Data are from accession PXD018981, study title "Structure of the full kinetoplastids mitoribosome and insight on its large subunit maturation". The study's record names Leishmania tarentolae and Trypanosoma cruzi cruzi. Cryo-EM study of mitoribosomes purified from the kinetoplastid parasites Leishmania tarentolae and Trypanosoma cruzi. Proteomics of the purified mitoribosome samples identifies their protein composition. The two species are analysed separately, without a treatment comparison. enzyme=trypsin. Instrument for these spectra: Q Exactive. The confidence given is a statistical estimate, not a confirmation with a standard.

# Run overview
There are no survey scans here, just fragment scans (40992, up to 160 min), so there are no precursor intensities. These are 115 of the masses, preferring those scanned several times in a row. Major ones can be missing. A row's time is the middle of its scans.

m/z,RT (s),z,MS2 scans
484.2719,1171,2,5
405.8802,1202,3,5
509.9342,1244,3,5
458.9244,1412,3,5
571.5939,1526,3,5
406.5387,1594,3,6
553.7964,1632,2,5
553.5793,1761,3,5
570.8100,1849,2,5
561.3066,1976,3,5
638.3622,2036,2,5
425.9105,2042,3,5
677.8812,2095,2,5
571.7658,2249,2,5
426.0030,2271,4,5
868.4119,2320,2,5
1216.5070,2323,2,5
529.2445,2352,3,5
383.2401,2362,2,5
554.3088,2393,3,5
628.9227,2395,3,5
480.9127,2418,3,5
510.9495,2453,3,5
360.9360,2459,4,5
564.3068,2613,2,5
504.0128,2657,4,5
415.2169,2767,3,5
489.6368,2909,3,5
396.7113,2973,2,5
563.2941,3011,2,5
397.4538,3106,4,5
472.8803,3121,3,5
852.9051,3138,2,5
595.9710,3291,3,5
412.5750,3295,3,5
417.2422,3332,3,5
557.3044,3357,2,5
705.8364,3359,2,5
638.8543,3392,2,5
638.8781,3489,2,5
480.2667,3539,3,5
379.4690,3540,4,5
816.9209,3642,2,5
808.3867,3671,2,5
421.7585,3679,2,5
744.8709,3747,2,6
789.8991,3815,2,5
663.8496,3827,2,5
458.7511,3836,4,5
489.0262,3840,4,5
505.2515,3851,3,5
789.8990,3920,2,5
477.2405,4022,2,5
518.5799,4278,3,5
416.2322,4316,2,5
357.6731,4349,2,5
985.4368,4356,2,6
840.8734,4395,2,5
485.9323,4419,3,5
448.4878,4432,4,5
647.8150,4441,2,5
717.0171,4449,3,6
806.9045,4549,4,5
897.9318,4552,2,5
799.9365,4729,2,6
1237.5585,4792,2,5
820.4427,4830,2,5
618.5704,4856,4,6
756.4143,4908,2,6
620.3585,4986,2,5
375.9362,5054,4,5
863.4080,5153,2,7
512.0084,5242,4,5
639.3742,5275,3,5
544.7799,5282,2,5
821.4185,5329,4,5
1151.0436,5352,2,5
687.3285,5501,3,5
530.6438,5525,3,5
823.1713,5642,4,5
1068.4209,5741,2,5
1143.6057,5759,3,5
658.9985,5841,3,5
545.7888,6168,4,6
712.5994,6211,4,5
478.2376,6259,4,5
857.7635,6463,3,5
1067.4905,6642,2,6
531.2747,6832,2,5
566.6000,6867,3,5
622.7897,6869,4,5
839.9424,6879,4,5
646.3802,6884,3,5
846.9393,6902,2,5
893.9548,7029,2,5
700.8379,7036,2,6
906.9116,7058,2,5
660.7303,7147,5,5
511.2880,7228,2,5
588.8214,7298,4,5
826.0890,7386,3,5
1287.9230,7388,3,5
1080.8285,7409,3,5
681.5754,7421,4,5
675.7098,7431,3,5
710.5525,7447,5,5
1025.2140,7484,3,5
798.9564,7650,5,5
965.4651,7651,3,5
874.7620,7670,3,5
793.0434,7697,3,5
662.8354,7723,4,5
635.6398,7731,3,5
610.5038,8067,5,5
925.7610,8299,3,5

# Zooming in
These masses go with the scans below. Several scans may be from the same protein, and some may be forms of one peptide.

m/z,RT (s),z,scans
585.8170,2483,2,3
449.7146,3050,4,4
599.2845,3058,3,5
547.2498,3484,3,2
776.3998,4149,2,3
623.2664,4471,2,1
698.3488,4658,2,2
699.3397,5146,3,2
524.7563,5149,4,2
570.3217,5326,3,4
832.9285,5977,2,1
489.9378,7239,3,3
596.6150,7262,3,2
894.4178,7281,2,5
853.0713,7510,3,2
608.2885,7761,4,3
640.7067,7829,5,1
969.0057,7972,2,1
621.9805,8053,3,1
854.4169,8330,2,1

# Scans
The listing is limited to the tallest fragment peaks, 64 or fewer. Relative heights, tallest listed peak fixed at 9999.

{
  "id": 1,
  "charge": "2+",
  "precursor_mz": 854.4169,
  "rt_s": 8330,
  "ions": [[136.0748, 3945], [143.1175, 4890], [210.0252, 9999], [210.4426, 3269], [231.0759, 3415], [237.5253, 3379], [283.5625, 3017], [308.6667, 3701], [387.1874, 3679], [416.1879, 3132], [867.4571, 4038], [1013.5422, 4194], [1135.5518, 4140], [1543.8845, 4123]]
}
Top hit: GLDTWSLYDFYSLK [0.60]; alternatively something else [0.40]
From: Pentacotripeptide-repeat region of PRORP domain-containing protein (LtaPh_1616300, A0A640KE88), if the peptide is right
Fragment assignments:
143.1175	a2
1135.5518	y9
136.0748	Imm-Y
387.1874	b4

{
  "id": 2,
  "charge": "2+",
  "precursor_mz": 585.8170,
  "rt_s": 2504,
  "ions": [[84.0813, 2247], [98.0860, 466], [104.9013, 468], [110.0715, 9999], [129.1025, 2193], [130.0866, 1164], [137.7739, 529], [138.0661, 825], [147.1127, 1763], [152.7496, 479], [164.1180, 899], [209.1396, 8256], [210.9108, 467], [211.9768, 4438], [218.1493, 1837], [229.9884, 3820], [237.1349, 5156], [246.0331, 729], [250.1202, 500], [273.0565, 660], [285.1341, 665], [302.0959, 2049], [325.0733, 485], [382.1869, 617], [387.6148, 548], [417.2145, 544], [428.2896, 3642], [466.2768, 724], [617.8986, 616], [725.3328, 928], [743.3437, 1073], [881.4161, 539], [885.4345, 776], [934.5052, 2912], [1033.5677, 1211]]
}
Top hit: HVYNQTPLAK [0.99]
From: Pentacotripeptide-repeat region of PRORP domain-containing protein (LtaPh_1616300, A0A640KE88)
Fragment assignments:
110.0715	Imm-H
209.1396	a2
237.1349	b2
428.2896	y4
934.5052	y8
84.0813	Imm-K-NH3
129.1025	y1-H2O
218.1493	y2
147.1127	y1
1033.5677	y9
130.0866	y1-NH3
743.3437	b6
725.3328	b6-H2O
382.1869	b3-H2O

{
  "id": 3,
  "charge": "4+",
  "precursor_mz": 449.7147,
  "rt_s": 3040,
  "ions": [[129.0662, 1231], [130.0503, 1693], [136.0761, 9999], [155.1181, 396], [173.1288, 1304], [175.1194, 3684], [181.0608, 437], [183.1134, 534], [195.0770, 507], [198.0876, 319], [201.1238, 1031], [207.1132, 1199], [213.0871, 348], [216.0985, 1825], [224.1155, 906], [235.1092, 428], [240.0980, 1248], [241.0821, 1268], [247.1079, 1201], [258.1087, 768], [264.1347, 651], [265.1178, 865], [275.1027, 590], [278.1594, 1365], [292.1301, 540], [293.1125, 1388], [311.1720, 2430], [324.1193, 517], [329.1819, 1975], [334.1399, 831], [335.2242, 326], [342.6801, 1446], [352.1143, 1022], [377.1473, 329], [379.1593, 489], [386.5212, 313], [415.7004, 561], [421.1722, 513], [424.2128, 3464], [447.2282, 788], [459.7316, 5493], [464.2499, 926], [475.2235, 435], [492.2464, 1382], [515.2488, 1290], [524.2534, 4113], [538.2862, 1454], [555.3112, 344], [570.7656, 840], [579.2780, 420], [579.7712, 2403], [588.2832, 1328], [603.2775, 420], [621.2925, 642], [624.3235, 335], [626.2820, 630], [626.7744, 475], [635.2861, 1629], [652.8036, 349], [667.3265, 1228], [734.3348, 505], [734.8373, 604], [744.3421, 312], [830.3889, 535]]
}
Top hit: LSQYEQEAYESHRR [0.99]
From: Ubiquitin-like domain-containing protein (LtaPh_2522800, A0A640KJV3)
Fragment assignments:
136.0761	Imm-Y
459.7316	y7²⁺
524.2534	y8²⁺
175.1194	y1
424.2128	y6²⁺
311.1720	b3-H2O
579.7712	y9-NH3²⁺
329.1819	b3
216.0985	internal-SQ
538.2862	y4-NH3
342.6801	y5²⁺
293.1125	internal-YE
492.2464	b4
278.1594	y4²⁺
588.2832	y9²⁺
173.1288	a2
515.2488	y8-H2O²⁺
240.0980	internal-EQ-H2O
667.3265	y5-NH3
207.1132	internal-AY-CO
201.1238	b2
464.2499	a4
265.1178	internal-YE-CO
258.1087	internal-EQ
264.1347	internal-QY-CO
621.2925	b5
734.8373	y11²⁺ iso1
275.1027	internal-YE-H2O
415.7004	y6-NH3²⁺
292.1301	internal-QY
830.3889	y6-NH3
183.1134	b2-H2O
421.1722	internal-QYE
734.3348	y11²⁺
379.1593	internal-SQY
475.2235	b4-NH3
235.1092	internal-AY
579.2780	y9-H2O²⁺
603.2775	b5-H2O
652.8036	y10²⁺
555.3112	y4
198.0876	internal-SQ-H2O

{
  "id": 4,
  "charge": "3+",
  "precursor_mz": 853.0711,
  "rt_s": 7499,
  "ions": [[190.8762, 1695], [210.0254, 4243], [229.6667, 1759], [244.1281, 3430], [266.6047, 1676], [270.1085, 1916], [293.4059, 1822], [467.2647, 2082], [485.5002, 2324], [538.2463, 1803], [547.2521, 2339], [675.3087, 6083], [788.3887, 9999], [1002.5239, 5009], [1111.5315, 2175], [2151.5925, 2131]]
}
Top hit: AATPGDTRFYMGSAETILQENER [0.60]; alternatively something else [0.40]
From: Ubiquitin-like domain-containing protein (LtaPh_2522800, A0A640KJV3), if the peptide is right
Fragment assignments:
788.3887	y6
675.3087	y5
1002.5239	y8
244.1281	b3
547.2521	y4
270.1085	internal-PGD

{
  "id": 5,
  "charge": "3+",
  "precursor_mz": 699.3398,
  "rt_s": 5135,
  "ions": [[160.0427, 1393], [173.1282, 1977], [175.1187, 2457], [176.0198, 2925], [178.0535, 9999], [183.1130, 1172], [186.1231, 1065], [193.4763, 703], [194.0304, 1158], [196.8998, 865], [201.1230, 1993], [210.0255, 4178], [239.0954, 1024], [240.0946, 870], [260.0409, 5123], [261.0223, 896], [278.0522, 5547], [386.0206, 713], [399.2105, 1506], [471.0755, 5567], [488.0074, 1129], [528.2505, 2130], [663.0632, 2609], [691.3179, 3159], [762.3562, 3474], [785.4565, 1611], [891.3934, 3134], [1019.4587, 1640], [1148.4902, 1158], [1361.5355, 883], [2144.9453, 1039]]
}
Top hit: LSAGKLSQYEQEAYESHR [0.99]
From: Ubiquitin-like domain-containing protein (LtaPh_2522800, A0A640KJV3)
Fragment assignments:
762.3562	y6
691.3179	y5
891.3934	y7
175.1187	y1
528.2505	y4
201.1230	b2
173.1282	a2
1019.4587	y8
785.4565	b8
399.2105	y3
183.1130	b2-H2O
1148.4902	y9

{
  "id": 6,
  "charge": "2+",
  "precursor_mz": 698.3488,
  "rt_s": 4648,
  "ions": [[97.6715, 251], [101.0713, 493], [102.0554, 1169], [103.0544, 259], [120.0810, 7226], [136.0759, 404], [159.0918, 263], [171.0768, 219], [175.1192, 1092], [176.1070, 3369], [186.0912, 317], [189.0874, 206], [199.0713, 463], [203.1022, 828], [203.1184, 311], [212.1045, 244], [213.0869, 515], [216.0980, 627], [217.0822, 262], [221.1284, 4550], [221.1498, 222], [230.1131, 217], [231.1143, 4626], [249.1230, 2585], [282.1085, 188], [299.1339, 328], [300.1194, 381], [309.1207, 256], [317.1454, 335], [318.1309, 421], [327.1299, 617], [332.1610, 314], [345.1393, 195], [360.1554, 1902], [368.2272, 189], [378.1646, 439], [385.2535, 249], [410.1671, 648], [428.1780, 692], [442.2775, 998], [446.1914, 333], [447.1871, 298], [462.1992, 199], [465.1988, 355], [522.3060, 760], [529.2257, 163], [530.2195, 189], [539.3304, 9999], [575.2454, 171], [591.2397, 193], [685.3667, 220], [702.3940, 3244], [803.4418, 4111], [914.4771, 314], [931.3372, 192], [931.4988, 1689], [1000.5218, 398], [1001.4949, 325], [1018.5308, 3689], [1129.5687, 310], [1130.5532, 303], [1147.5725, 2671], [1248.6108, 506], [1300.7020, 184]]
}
Top hit: FTESQTYPGPIR [0.99]
From: Ubiquitin-like domain-containing protein (LtaPh_2522800, A0A640KJV3)
Fragment assignments:
539.3304	y5
120.0810	Imm-F
231.1143	b2-H2O
221.1284	a2
803.4418	y7
1018.5308	y9
702.3940	y6
1147.5725	y10
249.1230	b2
360.1554	b3-H2O
931.4988	y8
102.0554	Imm-E
175.1192	y1
442.2775	y4
522.3060	y5-NH3
216.0980	internal-SQ
327.1299	internal-ESQ-H2O
1248.6108	y11
101.0713	Imm-Q
199.0713	internal-ES-H2O
378.1646	b3
318.1309	internal-TES
136.0759	Imm-Y
1000.5218	y9-H2O
300.1194	internal-TES-H2O
465.1988	b4
317.1454	internal-SQT
446.1914	internal-TESQ
299.1339	internal-SQT-H2O
1001.4949	y9-NH3
914.4771	y8-NH3
1129.5687	y10-H2O
1130.5532	y10-NH3
447.1871	b4-H2O
217.0822	internal-ES
385.2535	y3
212.1045	internal-QT-H2O
685.3667	y6-NH3
230.1131	internal-QT
189.0874	internal-ES-CO
345.1393	internal-ESQ
368.2272	y3-NH3
575.2454	b5-H2O

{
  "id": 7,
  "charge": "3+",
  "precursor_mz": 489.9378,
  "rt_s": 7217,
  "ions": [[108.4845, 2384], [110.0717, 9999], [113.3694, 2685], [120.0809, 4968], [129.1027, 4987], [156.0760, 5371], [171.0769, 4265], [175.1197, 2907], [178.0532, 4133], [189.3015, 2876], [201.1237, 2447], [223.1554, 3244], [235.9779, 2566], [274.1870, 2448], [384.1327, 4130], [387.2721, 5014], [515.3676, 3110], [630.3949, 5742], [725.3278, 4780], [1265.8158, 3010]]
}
Top hit: DMHLLDIDKLVR [0.85]; alternatively DMHILDIDKLVR [0.10]
These differ only by I and L, which have the same mass.
From: Pentacotripeptide-repeat region of PRORP domain-containing protein (LtaPh_1616300, A0A640KE88)
Fragment assignments, taking the likeliest candidate:
110.0717	Imm-H
630.3949	y5
387.2721	y3
725.3278	b6
384.1327	b3
515.3676	y4
175.1197	y1
274.1870	y2

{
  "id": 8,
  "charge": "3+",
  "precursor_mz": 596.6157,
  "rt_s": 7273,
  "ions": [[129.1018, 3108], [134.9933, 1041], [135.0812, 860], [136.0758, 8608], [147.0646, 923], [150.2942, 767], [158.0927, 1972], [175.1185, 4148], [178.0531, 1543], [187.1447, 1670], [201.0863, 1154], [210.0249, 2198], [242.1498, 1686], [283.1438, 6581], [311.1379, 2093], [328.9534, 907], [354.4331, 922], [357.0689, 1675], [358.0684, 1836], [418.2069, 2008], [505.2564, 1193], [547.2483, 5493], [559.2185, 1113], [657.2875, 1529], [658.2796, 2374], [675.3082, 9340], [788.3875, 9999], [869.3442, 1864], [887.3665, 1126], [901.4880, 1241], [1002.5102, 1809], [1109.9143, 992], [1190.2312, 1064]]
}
Top hit: FYMGSAETILQENER [0.99]
From: Ubiquitin-like domain-containing protein (LtaPh_2522800, A0A640KJV3)
Fragment assignments:
788.3875	y6
675.3082	y5
136.0758	Imm-Y
283.1438	a2
547.2483	y4
175.1185	y1
658.2796	y5-NH3
311.1379	b2
418.2069	y3
158.0927	y1-NH3
869.3442	b8-H2O
1002.5102	y8
242.1498	internal-LQ
657.2875	y5-H2O
901.4880	y7
201.0863	internal-AE
887.3665	b8

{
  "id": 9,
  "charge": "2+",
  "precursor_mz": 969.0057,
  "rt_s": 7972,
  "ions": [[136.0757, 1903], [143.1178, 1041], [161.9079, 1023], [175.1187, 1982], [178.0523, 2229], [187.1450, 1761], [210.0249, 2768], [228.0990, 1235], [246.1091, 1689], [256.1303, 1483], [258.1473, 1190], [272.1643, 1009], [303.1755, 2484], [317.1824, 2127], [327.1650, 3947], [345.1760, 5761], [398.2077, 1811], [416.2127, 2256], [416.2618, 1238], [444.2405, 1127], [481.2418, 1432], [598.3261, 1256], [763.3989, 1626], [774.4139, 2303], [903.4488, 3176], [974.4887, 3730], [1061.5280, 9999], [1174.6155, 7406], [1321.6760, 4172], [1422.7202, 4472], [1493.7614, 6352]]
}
Top hit: VSSAVATFLSAESAAELQR [0.99]
From: G domain-containing protein (LtaPh_2310100, A0A640KI82)
Fragment assignments:
1061.5280	y10
1174.6155	y11
1493.7614	y14
345.1760	b4
1422.7202	y13
1321.6760	b14
327.1650	b4-H2O
974.4887	y9
903.4488	y8
303.1755	y2
774.4139	y7
317.1824	a4
175.1187	y1
246.1091	internal-SSA
763.3989	b8
256.1303	b3-H2O
598.3261	b7-H2O
416.2618	y3
228.0990	internal-SSA-H2O
444.2405	b5

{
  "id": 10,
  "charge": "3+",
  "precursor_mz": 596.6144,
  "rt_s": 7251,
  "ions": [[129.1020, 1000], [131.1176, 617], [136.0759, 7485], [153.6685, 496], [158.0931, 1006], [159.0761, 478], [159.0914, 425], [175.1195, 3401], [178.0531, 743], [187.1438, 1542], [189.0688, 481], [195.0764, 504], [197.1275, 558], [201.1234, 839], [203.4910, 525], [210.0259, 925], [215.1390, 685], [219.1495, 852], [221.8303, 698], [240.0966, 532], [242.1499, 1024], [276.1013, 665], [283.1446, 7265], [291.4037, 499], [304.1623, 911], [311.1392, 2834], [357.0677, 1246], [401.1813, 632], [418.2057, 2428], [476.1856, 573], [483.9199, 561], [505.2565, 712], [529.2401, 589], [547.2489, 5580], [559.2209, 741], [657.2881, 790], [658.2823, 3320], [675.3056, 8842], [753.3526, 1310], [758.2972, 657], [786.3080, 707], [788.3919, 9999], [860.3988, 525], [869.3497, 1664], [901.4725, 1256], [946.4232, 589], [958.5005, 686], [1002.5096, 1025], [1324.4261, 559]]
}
The same precursor as scan 8 and at about the same time. Shared peaks include scan 8's b2, y1, y3, y4, y5, y6 and y7.
Top hit: FYMGSAETILQENER [0.99]
From: Ubiquitin-like domain-containing protein (LtaPh_2522800, A0A640KJV3)
Fragment assignments:
788.3919	y6
675.3056	y5
136.0759	Imm-Y
283.1446	a2
547.2489	y4
175.1195	y1
658.2823	y5-NH3
311.1392	b2
418.2057	y3
869.3497	b8-H2O
187.1438	internal-TI-CO
901.4725	y7
242.1499	internal-LQ
158.0931	y1-NH3
304.1623	y2
786.3080	b7
215.1390	internal-TI
276.1013	internal-MGS
401.1813	y3-NH3
529.2401	y4-H2O
197.1275	internal-TI-H2O
189.0688	internal-MG
159.0761	internal-SA

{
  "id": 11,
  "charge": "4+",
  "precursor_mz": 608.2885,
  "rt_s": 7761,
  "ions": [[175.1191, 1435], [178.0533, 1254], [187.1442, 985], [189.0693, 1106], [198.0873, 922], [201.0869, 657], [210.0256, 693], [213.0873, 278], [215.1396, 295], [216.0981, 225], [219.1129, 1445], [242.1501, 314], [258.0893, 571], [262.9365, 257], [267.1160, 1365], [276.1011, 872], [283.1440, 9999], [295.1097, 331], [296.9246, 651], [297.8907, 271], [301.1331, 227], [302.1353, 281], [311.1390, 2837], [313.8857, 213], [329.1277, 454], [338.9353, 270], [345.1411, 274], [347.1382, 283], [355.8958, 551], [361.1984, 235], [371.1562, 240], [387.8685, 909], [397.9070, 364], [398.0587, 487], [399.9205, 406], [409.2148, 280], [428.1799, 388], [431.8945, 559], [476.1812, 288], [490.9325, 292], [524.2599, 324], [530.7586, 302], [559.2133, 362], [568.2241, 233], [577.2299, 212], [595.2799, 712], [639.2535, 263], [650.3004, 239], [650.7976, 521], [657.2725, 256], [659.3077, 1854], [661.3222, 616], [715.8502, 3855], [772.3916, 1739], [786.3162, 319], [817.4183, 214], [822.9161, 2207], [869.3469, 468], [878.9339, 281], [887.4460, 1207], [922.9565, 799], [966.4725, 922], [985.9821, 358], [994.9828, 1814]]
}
Against scan 10, the neutral mass is about 642.30 Da heavier. The peaks in common include scan 10's b2, b7 and y1.
Top hit: FYMGSAETILQENERHYWR [0.99]
From: Ubiquitin-like domain-containing protein (LtaPh_2522800, A0A640KJV3)
Fragment assignments:
283.1440	a2
715.8502	y10²⁺
311.1390	b2
822.9161	y12²⁺
659.3077	y9²⁺
994.9828	y16²⁺
772.3916	y11²⁺
175.1191	y1
267.1160	internal-YM-CO
887.4460	y13²⁺
189.0693	internal-MG
187.1442	internal-TI-CO
198.0873	internal-GSA-H2O
966.4725	y15²⁺
276.1011	internal-MGS
922.9565	y14²⁺
595.2799	y8²⁺
201.0869	internal-AE
661.3222	y4
258.0893	internal-MGS-H2O
650.7976	y9-NH3²⁺
869.3469	b8-H2O
985.9821	y16-H2O²⁺
295.1097	internal-YM
524.2599	y3
786.3162	b7
242.1501	internal-LQ
530.7586	y7²⁺
215.1396	internal-TI
347.1382	internal-MGSA
302.1353	internal-AET
409.2148	y5²⁺
345.1411	internal-GSAE
639.2535	b6-H2O
657.2725	b6
650.3004	y9-H2O²⁺
361.1984	y2
568.2241	b5-H2O
216.0981	internal-GSA
817.4183	y5

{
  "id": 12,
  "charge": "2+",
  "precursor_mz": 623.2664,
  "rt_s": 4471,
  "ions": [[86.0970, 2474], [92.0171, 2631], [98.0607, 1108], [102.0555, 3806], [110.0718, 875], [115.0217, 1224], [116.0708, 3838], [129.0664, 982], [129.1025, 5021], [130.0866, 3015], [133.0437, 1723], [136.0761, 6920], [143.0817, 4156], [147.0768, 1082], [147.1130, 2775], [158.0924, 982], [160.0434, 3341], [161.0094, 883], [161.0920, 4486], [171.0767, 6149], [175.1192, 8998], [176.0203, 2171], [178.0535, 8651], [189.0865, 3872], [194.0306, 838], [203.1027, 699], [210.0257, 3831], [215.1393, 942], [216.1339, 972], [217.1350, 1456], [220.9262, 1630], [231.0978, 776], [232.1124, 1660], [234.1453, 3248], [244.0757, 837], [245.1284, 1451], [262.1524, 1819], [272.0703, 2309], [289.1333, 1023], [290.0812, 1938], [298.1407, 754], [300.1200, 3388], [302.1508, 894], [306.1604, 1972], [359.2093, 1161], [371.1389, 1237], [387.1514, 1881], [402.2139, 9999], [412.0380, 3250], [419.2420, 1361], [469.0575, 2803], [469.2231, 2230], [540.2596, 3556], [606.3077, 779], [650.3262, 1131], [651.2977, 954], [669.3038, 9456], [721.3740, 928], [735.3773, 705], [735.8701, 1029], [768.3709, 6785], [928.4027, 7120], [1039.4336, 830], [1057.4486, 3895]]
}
Top hit: STEC(cam)VEAYMR [0.99]
From: Pentacotripeptide-repeat region of PRORP domain-containing protein (LtaPh_1616300, A0A640KE88)
Fragment assignments:
669.3038	y5
175.1192	y1
928.4027	y7
136.0761	Imm-Y
768.3709	y6
171.0767	b2-H2O
161.0920	a2
1057.4486	y8
189.0865	b2
102.0555	Imm-E
540.2596	y4
300.1200	b3-H2O
272.0703	internal-EC(cam)-H2O
469.2231	y3
306.1604	y2
290.0812	internal-EC(cam)
133.0437	Imm-C(cam)
289.1333	y2-NH3
158.0924	y1-NH3
651.2977	y5-H2O
1039.4336	y8-H2O
231.0978	internal-TE
203.1027	internal-TE-CO

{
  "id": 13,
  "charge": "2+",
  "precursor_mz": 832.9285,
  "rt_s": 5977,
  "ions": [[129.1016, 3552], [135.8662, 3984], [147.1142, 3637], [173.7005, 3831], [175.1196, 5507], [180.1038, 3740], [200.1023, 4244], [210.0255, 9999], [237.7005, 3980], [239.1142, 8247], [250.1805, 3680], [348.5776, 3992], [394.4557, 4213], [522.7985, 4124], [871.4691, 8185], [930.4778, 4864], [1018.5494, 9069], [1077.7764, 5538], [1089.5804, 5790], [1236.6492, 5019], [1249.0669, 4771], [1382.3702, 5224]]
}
Top hit: AQQTFAFGGNIQQVR [0.90]
From: G domain-containing protein (LtaPh_2310100, A0A640KI82)
Fragment assignments:
1018.5494	y9
871.4691	y8
1089.5804	y10
175.1196	y1
1236.6492	y11
200.1023	b2

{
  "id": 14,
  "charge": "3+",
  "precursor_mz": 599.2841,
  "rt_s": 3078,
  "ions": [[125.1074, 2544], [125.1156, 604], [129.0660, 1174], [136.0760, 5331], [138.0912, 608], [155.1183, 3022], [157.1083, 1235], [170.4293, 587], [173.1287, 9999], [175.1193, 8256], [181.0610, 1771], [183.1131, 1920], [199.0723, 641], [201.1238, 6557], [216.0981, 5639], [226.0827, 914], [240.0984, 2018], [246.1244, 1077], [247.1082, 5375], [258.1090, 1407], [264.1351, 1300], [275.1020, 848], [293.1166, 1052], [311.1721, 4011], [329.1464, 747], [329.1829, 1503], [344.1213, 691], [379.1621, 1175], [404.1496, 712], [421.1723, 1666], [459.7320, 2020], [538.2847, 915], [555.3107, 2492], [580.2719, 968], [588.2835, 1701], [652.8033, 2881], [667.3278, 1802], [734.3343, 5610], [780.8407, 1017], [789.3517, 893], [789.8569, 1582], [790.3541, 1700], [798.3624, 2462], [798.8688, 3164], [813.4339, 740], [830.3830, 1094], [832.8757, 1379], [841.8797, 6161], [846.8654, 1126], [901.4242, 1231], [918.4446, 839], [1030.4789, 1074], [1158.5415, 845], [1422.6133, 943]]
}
The same neutral mass as scan 3, at another charge. Shared peaks include scan 3's b2, b3, y1, y4, y7²⁺, y9²⁺, y10²⁺ and y11²⁺.
Top hit: LSQYEQEAYESHRR [0.99]
From: Ubiquitin-like domain-containing protein (LtaPh_2522800, A0A640KJV3)
Fragment assignments:
173.1287	a2
175.1193	y1
201.1238	b2
841.8797	y13²⁺
216.0981	internal-SQ
734.3343	y11²⁺
136.0760	Imm-Y
311.1721	b3-H2O
798.8688	y12²⁺ iso1
652.8033	y10²⁺
555.3107	y4
798.3624	y12²⁺
459.7320	y7²⁺
240.0984	internal-EQ-H2O
183.1131	b2-H2O
667.3278	y5-NH3
588.2835	y9²⁺
790.3541	y12-NH3²⁺ iso1
421.1723	internal-QYE
789.8569	y12-NH3²⁺
329.1829	b3
258.1090	internal-EQ
832.8757	y13-H2O²⁺
157.1083	y1-H2O
901.4242	y7-NH3
379.1621	internal-SQY
830.3830	y6-NH3
1030.4789	y8-NH3
538.2847	y4-NH3
789.3517	y12-H2O²⁺
1158.5415	y9-NH3
918.4446	y7
329.1464	internal-QEA

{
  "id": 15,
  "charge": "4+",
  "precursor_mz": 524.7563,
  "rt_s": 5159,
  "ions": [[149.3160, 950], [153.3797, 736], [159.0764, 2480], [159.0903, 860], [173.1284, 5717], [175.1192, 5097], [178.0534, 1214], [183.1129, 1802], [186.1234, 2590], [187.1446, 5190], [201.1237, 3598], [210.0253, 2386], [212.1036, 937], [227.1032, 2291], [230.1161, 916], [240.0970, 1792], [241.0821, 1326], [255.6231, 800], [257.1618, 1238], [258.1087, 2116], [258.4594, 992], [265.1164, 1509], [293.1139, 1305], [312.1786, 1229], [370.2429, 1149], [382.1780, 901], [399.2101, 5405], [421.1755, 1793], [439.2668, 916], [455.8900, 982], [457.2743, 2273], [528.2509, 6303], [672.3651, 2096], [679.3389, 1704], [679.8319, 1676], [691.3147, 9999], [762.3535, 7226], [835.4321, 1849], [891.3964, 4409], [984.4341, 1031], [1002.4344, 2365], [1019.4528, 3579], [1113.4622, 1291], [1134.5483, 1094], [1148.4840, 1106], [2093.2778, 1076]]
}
The same neutral mass as scan 5, in a different charge state and at about the same time. The peaks in common include that scan's y1, y3, y4, y5, y6, y7, y8 and y9.
Top hit: LSAGKLSQYEQEAYESHR [0.99]
From: Ubiquitin-like domain-containing protein (LtaPh_2522800, A0A640KJV3)
Fragment assignments:
691.3147	y5
762.3535	y6
528.2509	y4
173.1284	a2
399.2101	y3
175.1192	y1
891.3964	y7
201.1237	b2
1019.4528	y8
186.1234	internal-GK
159.0764	internal-SA
1002.4344	y8-NH3
457.2743	b5
258.1087	internal-EQ
183.1129	b2-H2O
421.1755	internal-QYE
240.0970	internal-EQ-H2O
265.1164	internal-YE-CO
293.1139	internal-YE
257.1618	internal-AGK
312.1786	y2
370.2429	internal-AGKL
1148.4840	y9
439.2668	b5-H2O
382.1780	y3-NH3
255.6231	y4-H2O²⁺

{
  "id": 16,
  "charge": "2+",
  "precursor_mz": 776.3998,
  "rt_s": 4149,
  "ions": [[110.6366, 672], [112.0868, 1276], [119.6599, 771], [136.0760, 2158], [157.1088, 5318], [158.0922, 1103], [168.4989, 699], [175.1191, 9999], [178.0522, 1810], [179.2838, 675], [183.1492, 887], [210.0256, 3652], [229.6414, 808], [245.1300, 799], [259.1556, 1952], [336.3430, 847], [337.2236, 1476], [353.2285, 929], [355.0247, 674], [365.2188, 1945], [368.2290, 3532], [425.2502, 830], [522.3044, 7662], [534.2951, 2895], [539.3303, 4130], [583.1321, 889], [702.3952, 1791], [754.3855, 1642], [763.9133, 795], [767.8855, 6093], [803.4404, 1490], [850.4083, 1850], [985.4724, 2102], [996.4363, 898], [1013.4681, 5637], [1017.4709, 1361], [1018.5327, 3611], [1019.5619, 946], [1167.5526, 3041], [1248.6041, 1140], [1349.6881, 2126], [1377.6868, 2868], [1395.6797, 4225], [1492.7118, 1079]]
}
Compared with scan 6, this peptide measures about 156.10 Da heavier. Shared peaks include that scan's y1, y5, y6, y7 and y9.
Top hit: RFTESQTYPGPIR [0.99]
From: Ubiquitin-like domain-containing protein (LtaPh_2522800, A0A640KJV3)
Fragment assignments:
175.1191	y1
522.3044	y5-NH3
767.8855	precursor-NH3²⁺
1013.4681	b8
157.1088	y1-H2O
1395.6797	y12
539.3303	y5
1018.5327	y9
368.2290	y3-NH3
1167.5526	b10
1377.6868	b12
136.0760	Imm-Y
1349.6881	a12
985.4724	a8
365.2188	internal-PGPI
850.4083	b7
702.3952	y6
803.4404	y7
112.0868	Imm-R-NH3
158.0922	y1-NH3
996.4363	b8-NH3
425.2502	y4-NH3

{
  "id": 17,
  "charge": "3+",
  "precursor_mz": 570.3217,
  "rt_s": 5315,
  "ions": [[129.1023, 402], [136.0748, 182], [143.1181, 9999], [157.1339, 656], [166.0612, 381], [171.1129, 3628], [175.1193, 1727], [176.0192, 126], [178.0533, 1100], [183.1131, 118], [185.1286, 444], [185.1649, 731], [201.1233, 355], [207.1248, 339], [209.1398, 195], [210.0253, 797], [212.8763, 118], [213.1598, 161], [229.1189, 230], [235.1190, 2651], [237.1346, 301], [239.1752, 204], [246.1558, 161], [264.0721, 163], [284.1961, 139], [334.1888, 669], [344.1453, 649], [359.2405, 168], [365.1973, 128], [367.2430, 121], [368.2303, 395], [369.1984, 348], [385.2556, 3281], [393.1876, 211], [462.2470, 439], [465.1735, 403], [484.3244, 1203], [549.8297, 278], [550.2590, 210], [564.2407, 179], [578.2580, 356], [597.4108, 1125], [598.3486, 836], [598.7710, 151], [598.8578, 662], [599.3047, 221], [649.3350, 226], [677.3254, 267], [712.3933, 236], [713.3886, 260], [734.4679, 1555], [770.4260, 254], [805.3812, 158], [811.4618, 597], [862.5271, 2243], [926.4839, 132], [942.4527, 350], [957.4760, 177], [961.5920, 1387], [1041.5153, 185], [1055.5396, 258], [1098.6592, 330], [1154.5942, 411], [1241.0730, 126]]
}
Top hit: AVIDDPHVQHLVPLR [0.99]
From: Ubiquitin-like domain-containing protein (LtaPh_2522800, A0A640KJV3)
Fragment assignments:
143.1181	a2
171.1129	b2
385.2556	y3
235.1190	internal-PH
862.5271	y7
175.1193	y1
734.4679	y6
961.5920	y8
484.3244	y4
597.4108	y5
185.1649	internal-VI-CO
334.1888	internal-PHV
344.1453	internal-IDD
462.2470	internal-PHVQ
465.1735	internal-DDPH
368.2303	y3-NH3
201.1233	internal-ID-CO
207.1248	internal-PH-CO
1098.6592	y9
237.1346	internal-HV
549.8297	y9²⁺
713.3886	y12²⁺
712.3933	internal-PHVQHL
229.1189	internal-ID
599.3047	internal-PHVQH
209.1398	internal-HV-CO
957.4760	b9-H2O
213.1598	internal-VI
284.1961	b3
367.2430	y3-H2O

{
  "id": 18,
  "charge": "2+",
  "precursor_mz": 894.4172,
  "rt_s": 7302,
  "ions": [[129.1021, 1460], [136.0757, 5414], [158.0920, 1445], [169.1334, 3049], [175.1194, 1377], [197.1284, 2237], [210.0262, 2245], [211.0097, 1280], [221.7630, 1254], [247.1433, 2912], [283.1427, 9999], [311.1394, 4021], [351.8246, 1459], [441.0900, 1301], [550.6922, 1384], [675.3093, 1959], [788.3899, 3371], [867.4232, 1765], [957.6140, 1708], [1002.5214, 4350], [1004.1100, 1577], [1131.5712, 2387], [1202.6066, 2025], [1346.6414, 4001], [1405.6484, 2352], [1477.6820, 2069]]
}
The same neutral mass as scan 10, in a different charge state. Shared peaks include that scan's b2, y1, y5 and y6.
Top hit: FYMGSAETILQENER [0.99]
From: Ubiquitin-like domain-containing protein (LtaPh_2522800, A0A640KJV3)
Fragment assignments:
283.1427	a2
136.0757	Imm-Y
1002.5214	y8
311.1394	b2
1346.6414	y12
788.3899	y6
1131.5712	y9
1477.6820	y13
1202.6066	y10
675.3093	y5
158.0920	y1-NH3
175.1194	y1

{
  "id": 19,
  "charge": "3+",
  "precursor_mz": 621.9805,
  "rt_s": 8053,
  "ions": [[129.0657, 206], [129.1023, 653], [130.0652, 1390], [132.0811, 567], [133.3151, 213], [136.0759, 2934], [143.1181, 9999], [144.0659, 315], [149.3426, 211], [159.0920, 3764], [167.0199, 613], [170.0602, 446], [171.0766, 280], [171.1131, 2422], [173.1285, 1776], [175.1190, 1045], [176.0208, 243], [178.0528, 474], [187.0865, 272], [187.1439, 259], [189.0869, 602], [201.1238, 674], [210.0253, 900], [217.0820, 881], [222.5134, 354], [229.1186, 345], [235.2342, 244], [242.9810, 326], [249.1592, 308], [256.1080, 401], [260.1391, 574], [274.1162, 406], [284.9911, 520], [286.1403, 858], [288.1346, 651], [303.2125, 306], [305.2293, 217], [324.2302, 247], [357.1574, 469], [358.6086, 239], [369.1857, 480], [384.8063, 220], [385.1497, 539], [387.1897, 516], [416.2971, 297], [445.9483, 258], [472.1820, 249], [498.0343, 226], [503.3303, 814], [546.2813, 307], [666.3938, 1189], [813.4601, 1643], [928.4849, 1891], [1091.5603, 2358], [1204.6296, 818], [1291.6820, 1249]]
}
Top hit: GLDTWSLYDFYSLKR [0.99]
From: Pentacotripeptide-repeat region of PRORP domain-containing protein (LtaPh_1616300, A0A640KE88)
Fragment assignments:
143.1181	a2
159.0920	Imm-W
136.0759	Imm-Y
171.1131	b2
1091.5603	y8
928.4849	y7
173.1285	internal-SL-CO
813.4601	y6
1291.6820	y10
666.3938	y5
175.1190	y1
217.0820	internal-DT
286.1403	b3
1204.6296	y9
503.3303	y4
201.1238	internal-SL
288.1346	internal-TW
189.0869	internal-DT-CO
260.1391	internal-TW-CO
387.1897	b4
274.1162	internal-WS
256.1080	internal-WS-H2O
229.1186	internal-LD
546.2813	y8²⁺
303.2125	y2
416.2971	y3

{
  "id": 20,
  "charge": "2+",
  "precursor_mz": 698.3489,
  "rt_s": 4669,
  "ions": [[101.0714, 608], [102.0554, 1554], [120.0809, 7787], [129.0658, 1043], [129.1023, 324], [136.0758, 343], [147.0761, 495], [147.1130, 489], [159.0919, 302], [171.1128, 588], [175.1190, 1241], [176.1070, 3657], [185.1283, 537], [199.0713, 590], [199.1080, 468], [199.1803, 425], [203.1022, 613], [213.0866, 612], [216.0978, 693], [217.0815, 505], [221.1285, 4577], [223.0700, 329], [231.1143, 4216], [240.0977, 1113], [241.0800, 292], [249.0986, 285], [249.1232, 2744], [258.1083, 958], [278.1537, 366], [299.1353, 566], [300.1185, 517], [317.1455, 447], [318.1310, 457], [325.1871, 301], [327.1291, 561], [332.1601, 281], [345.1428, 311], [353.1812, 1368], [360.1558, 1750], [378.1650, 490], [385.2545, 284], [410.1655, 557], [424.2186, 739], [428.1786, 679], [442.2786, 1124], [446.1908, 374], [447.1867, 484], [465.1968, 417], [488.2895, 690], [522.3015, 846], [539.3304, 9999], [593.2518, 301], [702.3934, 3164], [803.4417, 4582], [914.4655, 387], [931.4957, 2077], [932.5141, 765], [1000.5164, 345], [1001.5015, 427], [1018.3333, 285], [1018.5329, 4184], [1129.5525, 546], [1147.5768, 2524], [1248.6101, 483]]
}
Same precursor as scan 6 and at about the same time. Shared peaks include that scan's y4, y5, y6, y7, y8, y9, y10 and y11.
Top hit: FTESQTYPGPIR [0.99]
From: Ubiquitin-like domain-containing protein (LtaPh_2522800, A0A640KJV3)
Fragment assignments:
539.3304	y5
120.0809	Imm-F
803.4417	y7
221.1285	a2
231.1143	b2-H2O
1018.5329	y9
702.3934	y6
249.1232	b2
1147.5768	y10
931.4957	y8
360.1558	b3-H2O
102.0554	Imm-E
175.1190	y1
442.2786	y4
522.3015	y5-NH3
216.0978	internal-SQ
101.0714	Imm-Q
199.0713	internal-ES-H2O
299.1353	internal-SQT-H2O
327.1291	internal-ESQ-H2O
1129.5525	y10-H2O
300.1185	internal-TES-H2O
217.0815	internal-ES
378.1650	b3
447.1867	b4-H2O
1248.6101	y11
318.1310	internal-TES
317.1455	internal-SQT
1001.5015	y9-NH3
465.1968	b4
914.4655	y8-NH3
446.1908	internal-TESQ
1000.5164	y9-H2O
136.0758	Imm-Y
345.1428	internal-ESQ
593.2518	b5
385.2545	y3

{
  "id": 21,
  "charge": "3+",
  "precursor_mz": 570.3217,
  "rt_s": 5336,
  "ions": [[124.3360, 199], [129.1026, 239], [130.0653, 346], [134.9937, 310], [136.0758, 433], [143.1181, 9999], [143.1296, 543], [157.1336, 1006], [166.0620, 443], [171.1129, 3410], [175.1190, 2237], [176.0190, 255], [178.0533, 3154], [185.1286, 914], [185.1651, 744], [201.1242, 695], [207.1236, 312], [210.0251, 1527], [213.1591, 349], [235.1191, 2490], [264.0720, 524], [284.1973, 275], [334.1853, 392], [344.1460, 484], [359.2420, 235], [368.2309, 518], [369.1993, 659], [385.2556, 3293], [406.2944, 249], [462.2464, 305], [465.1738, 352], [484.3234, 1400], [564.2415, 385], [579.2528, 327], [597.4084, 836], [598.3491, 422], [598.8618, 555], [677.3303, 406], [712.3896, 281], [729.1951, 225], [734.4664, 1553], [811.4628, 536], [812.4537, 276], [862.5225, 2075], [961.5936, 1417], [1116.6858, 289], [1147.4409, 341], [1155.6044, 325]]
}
Same precursor as scan 17 and at about the same time. Shared peaks include that scan's b3, y1, y3, y4, y5, y6, y7 and y8.
Top hit: AVIDDPHVQHLVPLR [0.99]
From: Ubiquitin-like domain-containing protein (LtaPh_2522800, A0A640KJV3)
Fragment assignments:
143.1181	a2
171.1129	b2
385.2556	y3
235.1191	internal-PH
175.1190	y1
862.5225	y7
734.4664	y6
961.5936	y8
484.3234	y4
597.4084	y5
185.1651	internal-VI-CO
368.2309	y3-NH3
344.1460	internal-IDD
334.1853	internal-PHV
465.1738	internal-DDPH
213.1591	internal-VI
207.1236	internal-PH-CO
462.2464	internal-PHVQ
712.3896	internal-PHVQHL
284.1973	b3

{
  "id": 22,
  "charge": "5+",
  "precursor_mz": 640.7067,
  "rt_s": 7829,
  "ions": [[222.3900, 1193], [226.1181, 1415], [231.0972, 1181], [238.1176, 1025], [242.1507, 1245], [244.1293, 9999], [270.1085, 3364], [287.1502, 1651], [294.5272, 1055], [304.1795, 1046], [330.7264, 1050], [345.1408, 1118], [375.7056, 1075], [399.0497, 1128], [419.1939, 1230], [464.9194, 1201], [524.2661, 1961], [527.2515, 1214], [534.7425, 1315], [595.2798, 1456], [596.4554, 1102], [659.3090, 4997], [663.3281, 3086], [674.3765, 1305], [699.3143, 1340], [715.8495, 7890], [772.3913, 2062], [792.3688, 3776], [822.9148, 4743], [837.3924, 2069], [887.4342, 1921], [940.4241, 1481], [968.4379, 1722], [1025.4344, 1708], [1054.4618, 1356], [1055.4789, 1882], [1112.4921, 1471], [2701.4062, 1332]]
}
Against scan 11, this peptide measures about 769.37 Da heavier. Shared peaks include scan 11's y3, y8²⁺, y9²⁺, y10²⁺, y11²⁺, y12²⁺ and y13²⁺.
Top hit: AATPGDTRFYMGSAETILQENERHYWR [0.90]
From: Ubiquitin-like domain-containing protein (LtaPh_2522800, A0A640KJV3)
Fragment assignments:
244.1293	b3
715.8495	y10²⁺
659.3090	y9²⁺
822.9148	y12²⁺
270.1085	internal-PGD
772.3913	y11²⁺
524.2661	y3
887.4342	y13²⁺
595.2798	y8²⁺
226.1181	b3-H2O
242.1507	internal-LQ
231.0972	internal-ET
345.1408	internal-GSAE
304.1795	internal-RF

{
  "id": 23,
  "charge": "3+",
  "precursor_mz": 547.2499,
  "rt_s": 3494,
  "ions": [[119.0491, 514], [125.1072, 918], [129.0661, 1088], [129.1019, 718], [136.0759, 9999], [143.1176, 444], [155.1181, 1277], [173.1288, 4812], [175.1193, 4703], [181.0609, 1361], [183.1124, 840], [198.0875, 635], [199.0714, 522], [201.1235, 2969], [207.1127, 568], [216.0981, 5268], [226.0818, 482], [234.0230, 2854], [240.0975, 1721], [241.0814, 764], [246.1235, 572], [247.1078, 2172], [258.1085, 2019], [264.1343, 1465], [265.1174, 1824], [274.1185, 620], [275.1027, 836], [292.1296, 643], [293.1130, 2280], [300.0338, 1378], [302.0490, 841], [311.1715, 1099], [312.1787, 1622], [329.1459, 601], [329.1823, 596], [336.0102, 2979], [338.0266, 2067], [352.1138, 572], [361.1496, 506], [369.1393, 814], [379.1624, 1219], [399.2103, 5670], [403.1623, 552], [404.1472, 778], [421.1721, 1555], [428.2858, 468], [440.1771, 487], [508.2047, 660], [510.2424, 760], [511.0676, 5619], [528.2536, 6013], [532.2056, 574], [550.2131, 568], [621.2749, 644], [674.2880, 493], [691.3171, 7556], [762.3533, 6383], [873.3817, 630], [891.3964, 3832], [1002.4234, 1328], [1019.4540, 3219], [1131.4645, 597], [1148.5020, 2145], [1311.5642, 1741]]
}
Against scan 3, the neutral mass is about 156.10 Da lighter. Recurring here: scan 3's b2, b3 and y1. Moved by the same mass: scan 3's y4 to 399.2103 (y3 here).
Top hit: LSQYEQEAYESHR [0.99]
From: Ubiquitin-like domain-containing protein (LtaPh_2522800, A0A640KJV3)
Fragment assignments:
136.0759	Imm-Y
691.3171	y5
762.3533	y6
528.2536	y4
399.2103	y3
216.0981	internal-SQ
173.1288	a2
175.1193	y1
891.3964	y7
1019.4540	y8
201.1235	b2
293.1130	internal-YE
1148.5020	y9
258.1085	internal-EQ
265.1174	internal-YE-CO
1311.5642	y10
240.0975	internal-EQ-H2O
312.1787	y2
421.1721	internal-QYE
264.1343	internal-QY-CO
1002.4234	y8-NH3
379.1624	internal-SQY
311.1715	b3-H2O
183.1124	b2-H2O
275.1027	internal-YE-H2O
510.2424	y4-H2O
508.2047	internal-SQYE
292.1296	internal-QY
198.0875	internal-SQ-H2O
873.3817	y7-H2O
329.1459	internal-QEA
1131.4645	y9-NH3
329.1823	b3
550.2131	internal-YEQE
403.1623	internal-QYE-H2O
361.1496	internal-SQY-H2O
674.2880	y5-NH3

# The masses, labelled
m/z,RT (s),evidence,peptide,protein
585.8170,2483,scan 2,HVYNQTPLAK,Pentacotripeptide-repeat region of PRORP domain-containing protein (A0A640KE88)
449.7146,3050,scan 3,LSQYEQEAYESHRR,Ubiquitin-like domain-containing protein (A0A640KJV3)
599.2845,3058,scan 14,LSQYEQEAYESHRR,Ubiquitin-like domain-containing protein (A0A640KJV3)
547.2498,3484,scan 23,LSQYEQEAYESHR,Ubiquitin-like domain-containing protein (A0A640KJV3)
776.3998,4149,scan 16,RFTESQTYPGPIR,Ubiquitin-like domain-containing protein (A0A640KJV3)
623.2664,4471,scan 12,STEC(cam)VEAYMR,Pentacotripeptide-repeat region of PRORP domain-containing protein (A0A640KE88)
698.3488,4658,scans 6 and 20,FTESQTYPGPIR,Ubiquitin-like domain-containing protein (A0A640KJV3)
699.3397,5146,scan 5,LSAGKLSQYEQEAYESHR,Ubiquitin-like domain-containing protein (A0A640KJV3)
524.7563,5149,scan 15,LSAGKLSQYEQEAYESHR,Ubiquitin-like domain-containing protein (A0A640KJV3)
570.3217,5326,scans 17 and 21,AVIDDPHVQHLVPLR,Ubiquitin-like domain-containing protein (A0A640KJV3)
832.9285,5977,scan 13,AQQTFAFGGNIQQVR,G domain-containing protein (A0A640KI82)
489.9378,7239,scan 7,DMHLLDIDKLVR,Pentacotripeptide-repeat region of PRORP domain-containing protein (A0A640KE88)
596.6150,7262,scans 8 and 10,FYMGSAETILQENER,Ubiquitin-like domain-containing protein (A0A640KJV3)
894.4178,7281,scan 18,FYMGSAETILQENER,Ubiquitin-like domain-containing protein (A0A640KJV3)
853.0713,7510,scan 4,AATPGDTRFYMGSAETILQENER (uncertain),"Ubiquitin-like domain-containing protein (A0A640KJV3), if the peptide is right"
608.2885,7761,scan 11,FYMGSAETILQENERHYWR,Ubiquitin-like domain-containing protein (A0A640KJV3)
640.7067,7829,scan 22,AATPGDTRFYMGSAETILQENERHYWR,Ubiquitin-like domain-containing protein (A0A640KJV3)
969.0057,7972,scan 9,VSSAVATFLSAESAAELQR,G domain-containing protein (A0A640KI82)
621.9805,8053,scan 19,GLDTWSLYDFYSLKR,Pentacotripeptide-repeat region of PRORP domain-containing protein (A0A640KE88)
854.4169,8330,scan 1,GLDTWSLYDFYSLK (uncertain),"Pentacotripeptide-repeat region of PRORP domain-containing protein (A0A640KE88), if the peptide is right"

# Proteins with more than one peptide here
- Scans 2, 7, 12 and 19: 4 peptides of Pentacotripeptide-repeat region of PRORP domain-containing protein (LtaPh_1616300, A0A640KE88). These scans cover residues 101-110, 123-134 and 350-374 of its 691 residues. Scan 1 may belong here too.
- Scans 3, 5, 6, 8, 10, 11, 14, 15, 16, 17, 18, 20, 21, 22 and 23: 9 peptides of Ubiquitin-like domain-containing protein (LtaPh_2522800, A0A640KJV3). These scans cover residues 17-89 of its 236 residues. Scan 4 may belong here too.
- Scans 9 and 13: 2 peptides of G domain-containing protein (LtaPh_2310100, A0A640KI82). These scans cover residues 123-141 and 250-264 of its 578 residues.